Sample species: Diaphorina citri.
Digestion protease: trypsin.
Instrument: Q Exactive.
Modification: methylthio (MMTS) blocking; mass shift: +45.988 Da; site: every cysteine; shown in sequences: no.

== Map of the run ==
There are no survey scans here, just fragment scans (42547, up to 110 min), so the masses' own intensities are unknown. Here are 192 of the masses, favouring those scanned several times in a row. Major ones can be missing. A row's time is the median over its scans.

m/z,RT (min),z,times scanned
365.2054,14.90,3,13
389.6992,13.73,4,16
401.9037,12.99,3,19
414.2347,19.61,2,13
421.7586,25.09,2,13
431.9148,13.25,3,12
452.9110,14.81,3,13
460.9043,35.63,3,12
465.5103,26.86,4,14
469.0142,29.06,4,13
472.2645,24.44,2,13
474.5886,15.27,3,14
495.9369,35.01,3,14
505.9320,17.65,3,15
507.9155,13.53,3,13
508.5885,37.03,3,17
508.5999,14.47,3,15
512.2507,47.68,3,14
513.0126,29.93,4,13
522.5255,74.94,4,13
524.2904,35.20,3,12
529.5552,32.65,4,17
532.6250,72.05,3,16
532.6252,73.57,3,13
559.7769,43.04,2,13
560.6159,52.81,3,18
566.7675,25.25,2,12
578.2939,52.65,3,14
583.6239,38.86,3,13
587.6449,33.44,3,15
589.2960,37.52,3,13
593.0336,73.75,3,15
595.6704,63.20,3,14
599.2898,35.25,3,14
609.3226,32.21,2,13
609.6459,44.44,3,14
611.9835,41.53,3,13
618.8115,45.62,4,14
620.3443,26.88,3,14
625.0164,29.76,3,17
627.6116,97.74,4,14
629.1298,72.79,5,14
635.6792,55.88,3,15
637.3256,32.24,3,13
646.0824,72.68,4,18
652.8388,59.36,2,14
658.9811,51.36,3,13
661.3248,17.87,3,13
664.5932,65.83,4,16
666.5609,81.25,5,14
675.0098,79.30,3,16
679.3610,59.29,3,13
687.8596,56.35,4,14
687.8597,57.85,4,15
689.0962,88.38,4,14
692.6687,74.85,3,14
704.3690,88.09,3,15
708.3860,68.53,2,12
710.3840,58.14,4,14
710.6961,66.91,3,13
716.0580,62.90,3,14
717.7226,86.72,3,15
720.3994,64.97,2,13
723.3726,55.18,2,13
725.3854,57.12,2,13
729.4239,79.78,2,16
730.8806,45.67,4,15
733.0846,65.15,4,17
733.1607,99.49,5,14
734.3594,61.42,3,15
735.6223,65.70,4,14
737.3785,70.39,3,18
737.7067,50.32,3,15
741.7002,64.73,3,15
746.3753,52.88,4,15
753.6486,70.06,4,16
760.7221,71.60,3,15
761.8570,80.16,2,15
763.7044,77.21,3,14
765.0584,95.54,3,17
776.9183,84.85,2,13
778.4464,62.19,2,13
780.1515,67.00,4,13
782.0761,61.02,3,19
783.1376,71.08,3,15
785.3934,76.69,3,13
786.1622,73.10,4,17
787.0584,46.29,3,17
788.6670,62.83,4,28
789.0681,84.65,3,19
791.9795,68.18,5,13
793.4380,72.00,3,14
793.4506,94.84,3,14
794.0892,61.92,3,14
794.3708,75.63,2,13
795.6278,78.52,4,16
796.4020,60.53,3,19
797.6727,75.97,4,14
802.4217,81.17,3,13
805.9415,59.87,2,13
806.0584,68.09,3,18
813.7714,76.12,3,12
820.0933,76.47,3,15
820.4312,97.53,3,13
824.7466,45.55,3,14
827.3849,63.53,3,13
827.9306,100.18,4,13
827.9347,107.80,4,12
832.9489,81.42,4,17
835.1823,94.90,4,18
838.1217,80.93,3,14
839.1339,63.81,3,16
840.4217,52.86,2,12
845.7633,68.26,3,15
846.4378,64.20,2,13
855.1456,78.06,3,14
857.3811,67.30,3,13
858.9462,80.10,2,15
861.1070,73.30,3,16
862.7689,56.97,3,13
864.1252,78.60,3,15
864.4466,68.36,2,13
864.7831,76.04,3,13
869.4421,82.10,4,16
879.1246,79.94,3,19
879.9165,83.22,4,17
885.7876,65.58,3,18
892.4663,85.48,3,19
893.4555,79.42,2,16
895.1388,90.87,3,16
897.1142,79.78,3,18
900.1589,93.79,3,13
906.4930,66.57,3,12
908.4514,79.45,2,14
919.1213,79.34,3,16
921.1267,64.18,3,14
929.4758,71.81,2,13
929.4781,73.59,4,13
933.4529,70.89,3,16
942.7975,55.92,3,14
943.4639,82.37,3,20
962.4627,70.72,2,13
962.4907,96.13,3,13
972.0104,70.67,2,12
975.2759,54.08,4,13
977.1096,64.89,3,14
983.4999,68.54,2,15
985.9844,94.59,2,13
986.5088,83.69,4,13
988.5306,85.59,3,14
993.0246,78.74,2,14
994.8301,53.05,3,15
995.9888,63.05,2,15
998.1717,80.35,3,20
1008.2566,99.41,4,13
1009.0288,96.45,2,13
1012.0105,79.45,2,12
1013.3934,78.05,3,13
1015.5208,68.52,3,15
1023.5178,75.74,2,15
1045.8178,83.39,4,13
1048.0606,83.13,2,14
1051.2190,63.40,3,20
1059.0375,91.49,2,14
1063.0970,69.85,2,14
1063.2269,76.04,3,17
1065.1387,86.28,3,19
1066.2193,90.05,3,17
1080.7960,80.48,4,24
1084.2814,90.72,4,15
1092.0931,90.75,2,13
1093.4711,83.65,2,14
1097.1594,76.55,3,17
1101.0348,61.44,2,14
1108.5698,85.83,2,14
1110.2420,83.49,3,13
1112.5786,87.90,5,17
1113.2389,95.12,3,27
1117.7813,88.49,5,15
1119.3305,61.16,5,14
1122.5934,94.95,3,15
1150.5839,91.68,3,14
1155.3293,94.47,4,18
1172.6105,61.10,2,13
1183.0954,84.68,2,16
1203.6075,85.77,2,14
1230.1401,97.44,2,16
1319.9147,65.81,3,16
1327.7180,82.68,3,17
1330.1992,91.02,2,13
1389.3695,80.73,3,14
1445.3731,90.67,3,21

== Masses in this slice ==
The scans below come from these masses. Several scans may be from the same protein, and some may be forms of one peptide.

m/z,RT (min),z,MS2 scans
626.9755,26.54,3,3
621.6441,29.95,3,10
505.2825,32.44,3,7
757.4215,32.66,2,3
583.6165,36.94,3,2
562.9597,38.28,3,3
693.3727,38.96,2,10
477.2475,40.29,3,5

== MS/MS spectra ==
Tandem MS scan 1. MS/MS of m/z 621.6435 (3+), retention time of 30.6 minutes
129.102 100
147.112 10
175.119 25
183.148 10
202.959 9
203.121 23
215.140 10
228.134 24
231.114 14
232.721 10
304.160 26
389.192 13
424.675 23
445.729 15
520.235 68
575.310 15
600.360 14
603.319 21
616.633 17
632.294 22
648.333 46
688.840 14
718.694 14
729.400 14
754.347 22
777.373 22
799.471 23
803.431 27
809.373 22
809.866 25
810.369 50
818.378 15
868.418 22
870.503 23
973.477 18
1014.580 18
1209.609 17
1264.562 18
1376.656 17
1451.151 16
Annotation:
y1 175.119
int. VQ 228.134
y2 304.160
y6++ 389.192
y7++ 445.729
y4 520.235
b5 600.360
y10++ 632.294
y5 648.333
y11++ 688.840
b6 729.400
y12++ 754.347
y6 777.373
y13-H2O++ 809.373
y13-NH3++ 809.866
y13++ 818.378
b8 973.477
y11 1376.656
Candidate peptides:
#1 KVQMIEEDLEKSEER (confidence 0.99)
Source protein: Tropomyosin-1 isoform X1 (LOC103507752, A0A1S4EA30)

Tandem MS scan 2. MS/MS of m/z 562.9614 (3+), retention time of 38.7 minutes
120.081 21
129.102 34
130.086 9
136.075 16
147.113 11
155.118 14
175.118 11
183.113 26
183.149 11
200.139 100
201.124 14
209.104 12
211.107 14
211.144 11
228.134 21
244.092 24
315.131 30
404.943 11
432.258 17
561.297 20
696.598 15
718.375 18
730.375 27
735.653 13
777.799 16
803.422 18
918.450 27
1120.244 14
Annotation:
y1-H2O 129.102
y1-NH3 130.086
y1 147.113
a2 200.139
b2-NH3 211.107
b2 228.134
int. DQ 244.092
int. DQA 315.131
y3 432.258
y4 561.297
y12++ 730.375
y6 803.422
y7 918.450
Candidate peptides:
#1 NLDQAVKDLEEREK (confidence 0.90)
Source protein: Tropomyosin-1 isoform X1 (LOC103507752, A0A1S4EA30)

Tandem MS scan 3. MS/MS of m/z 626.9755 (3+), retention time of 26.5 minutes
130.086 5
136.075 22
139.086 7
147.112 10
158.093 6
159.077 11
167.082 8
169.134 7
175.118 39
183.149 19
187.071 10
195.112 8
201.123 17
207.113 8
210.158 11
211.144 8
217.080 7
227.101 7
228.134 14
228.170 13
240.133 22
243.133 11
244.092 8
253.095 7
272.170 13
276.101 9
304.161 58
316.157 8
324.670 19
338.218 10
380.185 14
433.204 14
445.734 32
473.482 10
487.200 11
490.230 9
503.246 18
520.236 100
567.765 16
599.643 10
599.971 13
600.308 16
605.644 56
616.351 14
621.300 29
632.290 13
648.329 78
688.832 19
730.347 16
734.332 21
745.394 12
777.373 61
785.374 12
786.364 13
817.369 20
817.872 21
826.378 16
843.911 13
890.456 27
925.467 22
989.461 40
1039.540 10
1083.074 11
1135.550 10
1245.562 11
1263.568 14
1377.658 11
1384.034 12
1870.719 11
Compared with scan 1, this peptide measures about 16.00 Da heavier. Recurring here: that scan's y1, y2, y4, y5, y6, y7++, y10++ and y11++. Shifted by that mass, divided by the ion's charge: scan 1's b5 to 616.351, b6 to 745.394, b8 to 989.461, y13++ to 826.378.
Annotation:
y1-NH3 158.093
y1 175.118
b2-H2O 210.158
b2-NH3 211.144
int. SE 217.080
int. VQ 228.134
b2 228.170
b4-H2O++ 243.133
int. QM[+15.9949] 276.101
y2 304.161
y5-NH3++ 316.157
y5++ 324.670
b3-H2O 338.218
y6-H2O++ 380.185
y3 433.204
y7++ 445.734
int. IEED 487.200
y8++ 503.246
y4 520.236
y9++ 567.765
precursor-CH4SO+++ 605.644
b5 616.351
precursor-NH3+++ 621.300
y10++ 632.290
y5 648.329
y11++ 688.832
b6 745.394
y6 777.373
y13-H2O++ 817.369
y13-NH3++ 817.872
y13++ 826.378
y7 890.456
b8-CH4SO 925.467
b8 989.461
y10-H2O 1245.562
y10 1263.568
Candidate peptides:
#1 KVQM[+15.9949]IEEDLEKSEER (confidence 0.99)
Source protein: Tropomyosin-1 isoform X1 (LOC103507752, A0A1S4EA30)

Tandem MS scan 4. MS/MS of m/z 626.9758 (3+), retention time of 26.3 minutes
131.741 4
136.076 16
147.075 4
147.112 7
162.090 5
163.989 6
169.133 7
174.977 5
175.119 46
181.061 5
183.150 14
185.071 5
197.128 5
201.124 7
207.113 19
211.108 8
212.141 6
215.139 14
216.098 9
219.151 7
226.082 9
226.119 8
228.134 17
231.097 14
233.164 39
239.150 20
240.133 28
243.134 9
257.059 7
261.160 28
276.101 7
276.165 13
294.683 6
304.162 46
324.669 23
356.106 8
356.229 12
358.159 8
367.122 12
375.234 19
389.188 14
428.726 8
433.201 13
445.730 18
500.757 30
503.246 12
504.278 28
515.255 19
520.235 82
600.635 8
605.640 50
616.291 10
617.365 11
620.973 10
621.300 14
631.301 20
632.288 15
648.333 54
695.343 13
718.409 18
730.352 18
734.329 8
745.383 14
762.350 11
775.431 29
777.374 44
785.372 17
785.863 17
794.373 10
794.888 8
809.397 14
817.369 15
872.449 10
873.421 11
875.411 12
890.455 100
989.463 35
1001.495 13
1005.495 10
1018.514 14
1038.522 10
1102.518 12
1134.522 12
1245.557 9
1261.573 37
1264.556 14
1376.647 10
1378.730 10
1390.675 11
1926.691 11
Same precursor as scan 3 and at about the same time. Shared peaks include that scan's y4, y5, y5++, y6, y7, y7++, y8++ and y10++.
Annotation:
y1 175.119
int. VQ 228.134
b4-H2O++ 243.134
int. QM[+15.9949] 276.101
y2 304.162
y5++ 324.669
b3 356.229
int. EDL 358.159
y6++ 389.188
y3 433.201
y7++ 445.730
y8++ 503.246
y4 520.235
precursor-CH4SO+++ 605.640
b10++ 616.291
precursor-H2O+++ 620.973
precursor-NH3+++ 621.300
y5-NH3 631.301
y10++ 632.288
y5 648.333
y12-CH4SO++ 730.352
b6 745.383
y12++ 762.350
y6 777.374
y13-H2O++ 817.369
y7-H2O 872.449
y7-NH3 873.421
y7 890.455
b8 989.463
y8 1005.495
y9 1134.522
y10-H2O 1245.557
y11 1376.647
Candidate peptides:
#1 KVQM[+15.9949]IEEDLEKSEER (confidence 0.98)
Source protein: Tropomyosin-1 isoform X1 (LOC103507752, A0A1S4EA30)

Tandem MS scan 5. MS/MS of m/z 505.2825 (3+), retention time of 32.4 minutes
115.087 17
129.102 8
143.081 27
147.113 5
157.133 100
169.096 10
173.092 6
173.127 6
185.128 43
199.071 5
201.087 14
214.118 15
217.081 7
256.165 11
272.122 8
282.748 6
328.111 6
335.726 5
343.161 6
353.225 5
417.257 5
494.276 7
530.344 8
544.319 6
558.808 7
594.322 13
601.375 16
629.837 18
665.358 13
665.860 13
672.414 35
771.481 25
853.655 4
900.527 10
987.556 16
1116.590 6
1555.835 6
Annotation:
int. AA-CO 115.087
y1-H2O 129.102
int. AA 143.081
y1 147.113
a2 157.133
int. AE-CO 173.092
b2 185.128
int. ES-H2O 199.071
int. AE 201.087
int. AAA 214.118
int. ES 217.081
b3 256.165
int. AAE 272.122
int. AAAE 343.161
y3 417.257
y9++ 494.276
y4 530.344
y10++ 558.808
y11++ 594.322
y5 601.375
y12++ 629.837
y13++ 665.358
y13++ 13C 665.860
y6 672.414
y7 771.481
y8 900.527
y9 987.556
y10 1116.590
Candidate peptides:
#1 ALAAAESEVAALNRK (confidence 0.99)
Source protein: Tropomyosin-1 isoform X1 (LOC103507752, A0A1S4EA30)

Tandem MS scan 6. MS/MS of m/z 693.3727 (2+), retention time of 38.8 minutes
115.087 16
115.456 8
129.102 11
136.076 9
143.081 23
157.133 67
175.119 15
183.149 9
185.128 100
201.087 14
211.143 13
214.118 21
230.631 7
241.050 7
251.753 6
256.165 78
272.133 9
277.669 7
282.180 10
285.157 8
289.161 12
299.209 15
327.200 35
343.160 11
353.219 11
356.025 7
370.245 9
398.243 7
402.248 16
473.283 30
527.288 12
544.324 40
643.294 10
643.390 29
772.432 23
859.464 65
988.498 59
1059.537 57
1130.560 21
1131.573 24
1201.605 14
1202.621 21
Compared with scan 5, the neutral mass is about 128.09 Da lighter. Shared peaks include scan 5's b2 and b3. Shifted by that mass: scan 5's y3 to 289.161 (y2 here), y4 to 402.248 (y3 here), y5 to 473.283 (y4 here), y6 to 544.324 (y5 here), y7 to 643.390 (y6 here).
Annotation:
int. AA-CO 115.087
int. AA 143.081
a2 157.133
y1 175.119
b2 185.128
int. AE 201.087
int. AAA 214.118
b3 256.165
y2-NH3 272.133
y2 289.161
a4 299.209
b4 327.200
int. AAAE 343.160
a5 370.245
b5 398.243
y3 402.248
y4 473.283
b6 527.288
y5 544.324
y6 643.390
y7 772.432
y8 859.464
y9 988.498
y10 1059.537
y11 1130.560
y11 13C 1131.573
y12 1201.605
Candidate peptides:
#1 ALAAAESEVAALNR (confidence 0.99)
Source protein: Tropomyosin-1 isoform X1 (LOC103507752, A0A1S4EA30)

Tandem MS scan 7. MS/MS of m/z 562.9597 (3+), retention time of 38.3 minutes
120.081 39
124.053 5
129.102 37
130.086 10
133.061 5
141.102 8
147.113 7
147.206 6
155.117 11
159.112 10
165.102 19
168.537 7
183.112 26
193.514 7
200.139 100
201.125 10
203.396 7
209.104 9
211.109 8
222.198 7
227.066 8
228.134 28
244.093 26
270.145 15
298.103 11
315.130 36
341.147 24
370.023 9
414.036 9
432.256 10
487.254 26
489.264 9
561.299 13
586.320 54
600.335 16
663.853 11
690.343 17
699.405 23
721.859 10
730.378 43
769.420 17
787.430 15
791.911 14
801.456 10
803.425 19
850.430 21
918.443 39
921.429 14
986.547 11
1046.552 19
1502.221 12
The same precursor as scan 2 and at about the same time. Recurring here: that scan's b2, y1, y3, y4, y6 and y12++.
Annotation:
y1-H2O 129.102
y1-NH3 130.086
y1 147.113
a2 200.139
b2-NH3 211.109
b2 228.134
int. DQA 315.130
y3 432.256
y12+++ 487.254
y4 561.299
y11-H2O++ 663.853
y5 690.343
y12-NH3++ 721.859
y12++ 730.378
b7 769.420
y6 803.425
y8 1046.552
Candidate peptides:
#1 NLDQAVKDLEEREK (confidence 0.99)
Source protein: Tropomyosin-1 isoform X1 (LOC103507752, A0A1S4EA30)

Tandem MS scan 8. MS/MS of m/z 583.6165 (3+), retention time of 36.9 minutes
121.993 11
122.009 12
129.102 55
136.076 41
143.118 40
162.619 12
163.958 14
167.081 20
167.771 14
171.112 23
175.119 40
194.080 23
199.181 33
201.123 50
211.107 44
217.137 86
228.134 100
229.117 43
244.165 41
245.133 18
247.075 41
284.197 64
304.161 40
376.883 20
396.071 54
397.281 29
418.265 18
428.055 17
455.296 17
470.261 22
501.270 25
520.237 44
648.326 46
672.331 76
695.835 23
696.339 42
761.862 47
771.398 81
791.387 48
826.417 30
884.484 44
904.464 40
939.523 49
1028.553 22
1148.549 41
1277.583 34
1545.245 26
Compared with scan 1, this peptide measures about 114.08 Da lighter. Shared peaks include scan 1's y1, y2, y4 and y5.
Annotation:
y1 175.119
b2-NH3 211.107
b2 228.134
y2 304.161
y4 520.237
y5 648.326
y11++ 695.835
y6 791.387
y7 904.464
y9 1148.549
y10 1277.583
Candidate peptides:
#1 VQMIEEDLE[+14.0157]KSEER (confidence 0.90)
Source protein: Tropomyosin-1 isoform X1 (LOC103507752, A0A1S4EA30)

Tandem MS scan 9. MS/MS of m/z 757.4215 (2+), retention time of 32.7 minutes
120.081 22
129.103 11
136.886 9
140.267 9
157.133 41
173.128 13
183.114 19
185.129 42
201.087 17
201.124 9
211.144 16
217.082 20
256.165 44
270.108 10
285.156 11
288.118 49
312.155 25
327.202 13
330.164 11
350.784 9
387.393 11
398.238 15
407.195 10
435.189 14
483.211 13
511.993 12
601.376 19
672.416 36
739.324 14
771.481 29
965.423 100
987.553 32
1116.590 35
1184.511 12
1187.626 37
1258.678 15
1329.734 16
The same neutral mass as scan 5, in a different charge state and at about the same time. Shared peaks include scan 5's b2, b3, y5, y6, y7, y9 and y10.
Annotation:
y1-H2O 129.103
a2 157.133
b2 185.129
int. AE 201.087
int. ES 217.082
b3 256.165
int. AES-H2O 270.108
int. AES 288.118
b4 327.202
b5 398.238
y5 601.376
y6 672.416
y7 771.481
y9 987.553
y10 1116.590
y11 1187.626
y12 1258.678
y13 1329.734
Candidate peptides:
#1 ALAAAESEVAALNRK (confidence 0.99)
Source protein: Tropomyosin-1 isoform X1 (LOC103507752, A0A1S4EA30)

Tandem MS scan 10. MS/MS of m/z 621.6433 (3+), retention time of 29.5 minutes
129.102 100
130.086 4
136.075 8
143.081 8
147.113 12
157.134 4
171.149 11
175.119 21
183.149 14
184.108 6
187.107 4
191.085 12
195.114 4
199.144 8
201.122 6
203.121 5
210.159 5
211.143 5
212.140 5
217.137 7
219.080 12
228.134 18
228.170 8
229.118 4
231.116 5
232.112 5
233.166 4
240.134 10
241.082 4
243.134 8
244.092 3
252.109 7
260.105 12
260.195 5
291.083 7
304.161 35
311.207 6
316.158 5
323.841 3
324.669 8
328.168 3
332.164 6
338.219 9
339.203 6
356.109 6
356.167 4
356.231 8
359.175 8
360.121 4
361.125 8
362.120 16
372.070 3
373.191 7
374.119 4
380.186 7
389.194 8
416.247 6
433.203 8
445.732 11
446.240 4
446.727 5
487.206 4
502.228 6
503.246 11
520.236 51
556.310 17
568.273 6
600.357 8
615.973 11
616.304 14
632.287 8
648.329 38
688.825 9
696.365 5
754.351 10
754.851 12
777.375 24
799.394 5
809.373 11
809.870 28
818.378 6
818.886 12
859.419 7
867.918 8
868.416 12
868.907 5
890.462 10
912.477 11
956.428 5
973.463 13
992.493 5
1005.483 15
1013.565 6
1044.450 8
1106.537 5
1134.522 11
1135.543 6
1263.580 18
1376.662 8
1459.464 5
The same precursor as scan 1. The peaks in common include that scan's y6, y6++, y7++, y10++, y11, y11++, y12++ and y13++.
Annotation:
y1 175.119
int. DL-CO 201.122
b2-H2O 210.159
b2-NH3 211.143
int. VQ 228.134
b2 228.170
int. DL 229.118
int. QM-CO 232.112
int. IE 243.134
y4-NH3++ 252.109
int. QM 260.105
y2 304.161
y5-NH3++ 316.158
y5++ 324.669
b3-H2O 338.219
b3-NH3 339.203
int. EED-H2O 356.109
b3 356.231
int. VQM 359.175
int. QMI 373.191
int. EED 374.119
y6-H2O++ 380.186
y6++ 389.194
y3 433.203
y7++ 445.732
int. IEED 487.206
y4-H2O 502.228
y8++ 503.246
y4 520.236
b5 600.357
precursor-NH3+++ 615.973
precursor-NH3+++ 13C 616.304
y10++ 632.287
y5 648.329
y11++ 688.825
y12++ 754.351
y12++ 13C 754.851
y6 777.375
y13-H2O++ 809.373
y13-NH3++ 809.870
y13++ 818.378
y13++ 13C 818.886
y14++ 867.918
y14++ 13C 868.416
y7 890.462
b8-NH3 956.428
b8 973.463
y8 1005.483
y9 1134.522
y10 1263.580
y11 1376.662
Candidate peptides:
#1 KVQMIEEDLEKSEER (confidence 0.99)
Source protein: Tropomyosin-1 isoform X1 (LOC103507752, A0A1S4EA30)

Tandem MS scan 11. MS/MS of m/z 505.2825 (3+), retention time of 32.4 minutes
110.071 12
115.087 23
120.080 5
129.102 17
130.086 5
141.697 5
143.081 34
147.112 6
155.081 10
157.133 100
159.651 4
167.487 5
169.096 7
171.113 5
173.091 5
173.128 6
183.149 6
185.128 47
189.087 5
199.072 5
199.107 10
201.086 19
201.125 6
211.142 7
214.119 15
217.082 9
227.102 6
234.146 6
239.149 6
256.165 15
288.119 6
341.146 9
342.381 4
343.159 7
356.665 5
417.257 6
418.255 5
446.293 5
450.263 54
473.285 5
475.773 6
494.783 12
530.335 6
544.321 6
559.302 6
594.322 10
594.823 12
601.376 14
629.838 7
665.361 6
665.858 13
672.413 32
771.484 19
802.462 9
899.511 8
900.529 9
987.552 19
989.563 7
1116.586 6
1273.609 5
Same precursor as scan 5 and at about the same time. Recurring here: that scan's y6, y7, y8, y9, y10, y11++, y12++ and y13++.
Annotation:
int. AA-CO 115.087
y1-H2O 129.102
y1-NH3 130.086
int. AA 143.081
y1 147.112
a2 157.133
int. VA 171.113
int. AE-CO 173.091
b2 185.128
int. ES-CO 189.087
int. ES-H2O 199.072
int. AE 201.086
int. AAA 214.119
int. ES 217.082
b3 256.165
int. AES 288.119
int. AAAE 343.159
y3 417.257
y4 530.335
y11++ 594.322
y11++ 13C 594.823
y5 601.376
y12++ 629.838
y13++ 665.361
y6 672.413
y7 771.484
y8 900.529
y9 987.552
y10 1116.586
Candidate peptides:
#1 ALAAAESEVAALNRK (confidence 0.99)
Source protein: Tropomyosin-1 isoform X1 (LOC103507752, A0A1S4EA30)

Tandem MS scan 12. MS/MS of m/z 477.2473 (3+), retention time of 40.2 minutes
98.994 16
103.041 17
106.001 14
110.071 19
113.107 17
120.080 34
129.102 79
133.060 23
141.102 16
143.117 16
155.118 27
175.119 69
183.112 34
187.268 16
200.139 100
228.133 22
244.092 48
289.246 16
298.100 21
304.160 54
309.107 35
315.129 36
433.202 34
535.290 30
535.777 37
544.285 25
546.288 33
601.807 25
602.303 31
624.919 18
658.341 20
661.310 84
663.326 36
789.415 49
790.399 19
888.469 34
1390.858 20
Against scan 7, the neutral mass is about 257.14 Da lighter. Recurring here: scan 7's b2. Shifted by that mass: scan 7's y3 to 175.119 (y1 here), y4 to 304.160 (y2 here), y5 to 433.202 (y3 here), y6 to 546.288 (y4 here), y8 to 789.415 (y6 here).
Annotation:
y1 175.119
a2 200.139
b2 228.133
int. DQ 244.092
y2 304.160
int. DQA 315.129
y3 433.202
y9-H2O++ 535.290
y9-NH3++ 535.777
y9++ 544.285
y4 546.288
y10++ 601.807
y11++ 658.341
y5 661.310
y6 789.415
y7 888.469
Candidate peptides:
#1 NLDQAVKDLEER (confidence 0.99)
Source protein: Tropomyosin-1 isoform X1 (LOC103507752, A0A1S4EA30)

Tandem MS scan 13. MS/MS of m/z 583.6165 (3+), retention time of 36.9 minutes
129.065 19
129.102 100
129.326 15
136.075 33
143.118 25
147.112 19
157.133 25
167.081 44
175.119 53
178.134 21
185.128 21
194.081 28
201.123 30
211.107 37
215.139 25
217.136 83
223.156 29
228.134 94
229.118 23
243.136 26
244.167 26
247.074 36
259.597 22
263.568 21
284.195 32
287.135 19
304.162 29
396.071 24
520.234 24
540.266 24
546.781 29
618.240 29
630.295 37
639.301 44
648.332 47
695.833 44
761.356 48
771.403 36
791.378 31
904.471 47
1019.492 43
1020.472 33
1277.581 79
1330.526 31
The same precursor as scan 8 and at about the same time. The peaks in common include scan 8's y1, y2, y4, y5, y6, y7, y10 and y11++.
Annotation:
y1 175.119
int. DL-CO 201.123
b2-NH3 211.107
b2 228.134
int. DL 229.118
y2-NH3 287.135
y2 304.162
y4 520.234
y10-H2O++ 630.295
y10++ 639.301
y5 648.332
y11++ 695.833
y12++ 761.356
y6 791.378
y7 904.471
y8 1019.492
y10 1277.581
Candidate peptides:
#1 VQMIEEDLE[+14.0157]KSEER (confidence 0.90)
Source protein: Tropomyosin-1 isoform X1 (LOC103507752, A0A1S4EA30)

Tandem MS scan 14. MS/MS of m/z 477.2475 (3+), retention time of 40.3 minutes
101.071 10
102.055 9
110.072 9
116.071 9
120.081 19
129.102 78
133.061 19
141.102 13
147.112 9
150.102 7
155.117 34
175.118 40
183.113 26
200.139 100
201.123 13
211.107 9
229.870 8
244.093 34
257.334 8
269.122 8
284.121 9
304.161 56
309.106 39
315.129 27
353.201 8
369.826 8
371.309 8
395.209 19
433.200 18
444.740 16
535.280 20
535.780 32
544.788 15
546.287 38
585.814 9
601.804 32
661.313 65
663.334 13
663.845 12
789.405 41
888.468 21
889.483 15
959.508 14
The same precursor as scan 12 and at about the same time. Shared peaks include scan 12's y1, y2, y3, y4, y5, y6, y7 and y10++.
Annotation:
imm. Q 101.071
imm. E 102.055
y1 175.118
a2 200.139
b2-NH3 211.107
int. DQ 244.093
y2 304.161
int. DQA 315.129
y6++ 395.209
y3 433.200
y7++ 444.740
y9-H2O++ 535.280
y9-NH3++ 535.780
y4 546.287
y10++ 601.804
y5 661.313
y6 789.405
y7 888.468
y8 959.508
Candidate peptides:
#1 NLDQAVKDLEER (confidence 0.99)
Source protein: Tropomyosin-1 isoform X1 (LOC103507752, A0A1S4EA30)

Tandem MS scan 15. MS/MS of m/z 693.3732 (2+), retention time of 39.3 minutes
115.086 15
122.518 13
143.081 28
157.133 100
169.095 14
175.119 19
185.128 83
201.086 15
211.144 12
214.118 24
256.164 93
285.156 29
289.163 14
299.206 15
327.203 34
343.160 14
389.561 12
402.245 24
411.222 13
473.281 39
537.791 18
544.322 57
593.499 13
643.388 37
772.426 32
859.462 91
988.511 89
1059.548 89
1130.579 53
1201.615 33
Same precursor as scan 6. Recurring here: that scan's y5, y6, y7, y8, y9, y10, y11 and y12.
Annotation:
int. AA-CO 115.086
int. AA 143.081
a2 157.133
y1 175.119
b2 185.128
int. AE 201.086
int. AAA 214.118
b3 256.164
y2 289.163
a4 299.206
b4 327.203
int. AAAE 343.160
y3 402.245
y4 473.281
y5 544.322
y6 643.388
y7 772.426
y8 859.462
y9 988.511
y10 1059.548
y11 1130.579
y12 1201.615
Candidate peptides:
#1 ALAAAESEVAALNR (confidence 0.99)
Source protein: Tropomyosin-1 isoform X1 (LOC103507752, A0A1S4EA30)

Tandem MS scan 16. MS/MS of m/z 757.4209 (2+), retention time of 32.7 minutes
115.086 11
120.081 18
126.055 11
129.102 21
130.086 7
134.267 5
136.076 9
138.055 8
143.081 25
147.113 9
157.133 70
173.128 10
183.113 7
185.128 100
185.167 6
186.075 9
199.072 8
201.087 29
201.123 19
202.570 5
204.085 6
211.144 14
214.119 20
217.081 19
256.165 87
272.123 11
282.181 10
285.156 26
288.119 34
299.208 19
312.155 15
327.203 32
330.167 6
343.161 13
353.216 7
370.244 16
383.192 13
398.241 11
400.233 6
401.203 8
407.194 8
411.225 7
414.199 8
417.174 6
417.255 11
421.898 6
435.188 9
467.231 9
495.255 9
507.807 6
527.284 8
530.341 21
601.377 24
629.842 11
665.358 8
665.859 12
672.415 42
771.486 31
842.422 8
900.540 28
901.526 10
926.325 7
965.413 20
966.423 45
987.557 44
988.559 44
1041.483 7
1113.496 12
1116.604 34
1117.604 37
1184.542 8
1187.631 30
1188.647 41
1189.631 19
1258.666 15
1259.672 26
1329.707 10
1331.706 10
Same precursor as scan 9 and at about the same time. Shared peaks include that scan's y5, y6, y7, y9, y10, y11, y12 and y13.
Annotation:
int. AA-CO 115.086
y1-H2O 129.102
y1-NH3 130.086
int. AA 143.081
y1 147.113
a2 157.133
b2 185.128
int. ES-H2O 199.072
int. AE 201.087
int. AAA 214.119
int. ES 217.081
b3 256.165
int. AAE 272.123
int. AES 288.119
a4 299.208
b4 327.203
int. AAAE 343.161
a5 370.244
b5 398.241
y3-NH3 400.233
y3 417.255
b6 527.284
y4 530.341
y5 601.377
y12++ 629.842
y13++ 665.358
y13++ 13C 665.859
y6 672.415
y7 771.486
b9 842.422
y8 900.540
y9 987.557
y9 13C 988.559
y10 1116.604
y10 13C 1117.604
y11 1187.631
y12 1258.666
y13 1329.707
Candidate peptides:
#1 ALAAAESEVAALNRK (confidence 0.99)
Source protein: Tropomyosin-1 isoform X1 (LOC103507752, A0A1S4EA30)

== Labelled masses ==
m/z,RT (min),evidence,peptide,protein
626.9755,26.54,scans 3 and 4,KVQM[+15.9949]IEEDLEKSEER,Tropomyosin-1 isoform X1 (A0A1S4EA30)
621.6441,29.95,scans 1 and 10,KVQMIEEDLEKSEER,Tropomyosin-1 isoform X1 (A0A1S4EA30)
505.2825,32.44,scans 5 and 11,ALAAAESEVAALNRK,Tropomyosin-1 isoform X1 (A0A1S4EA30)
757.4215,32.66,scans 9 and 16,ALAAAESEVAALNRK,Tropomyosin-1 isoform X1 (A0A1S4EA30)
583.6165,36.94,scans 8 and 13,VQMIEEDLE[+14.0157]KSEER,Tropomyosin-1 isoform X1 (A0A1S4EA30)
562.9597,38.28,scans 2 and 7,NLDQAVKDLEEREK,Tropomyosin-1 isoform X1 (A0A1S4EA30)
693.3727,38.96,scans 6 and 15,ALAAAESEVAALNR,Tropomyosin-1 isoform X1 (A0A1S4EA30)
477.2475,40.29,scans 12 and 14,NLDQAVKDLEER,Tropomyosin-1 isoform X1 (A0A1S4EA30)

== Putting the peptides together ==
- Scans 1, 2, 3, 4, 5, 6, 7, 8, 9, 10, 11, 12, 13, 14, 15 and 16: 6 peptides of Tropomyosin-1 isoform X1 (LOC103507752, A0A1S4EA30). These scans cover residues 63-105 of its 284 residues.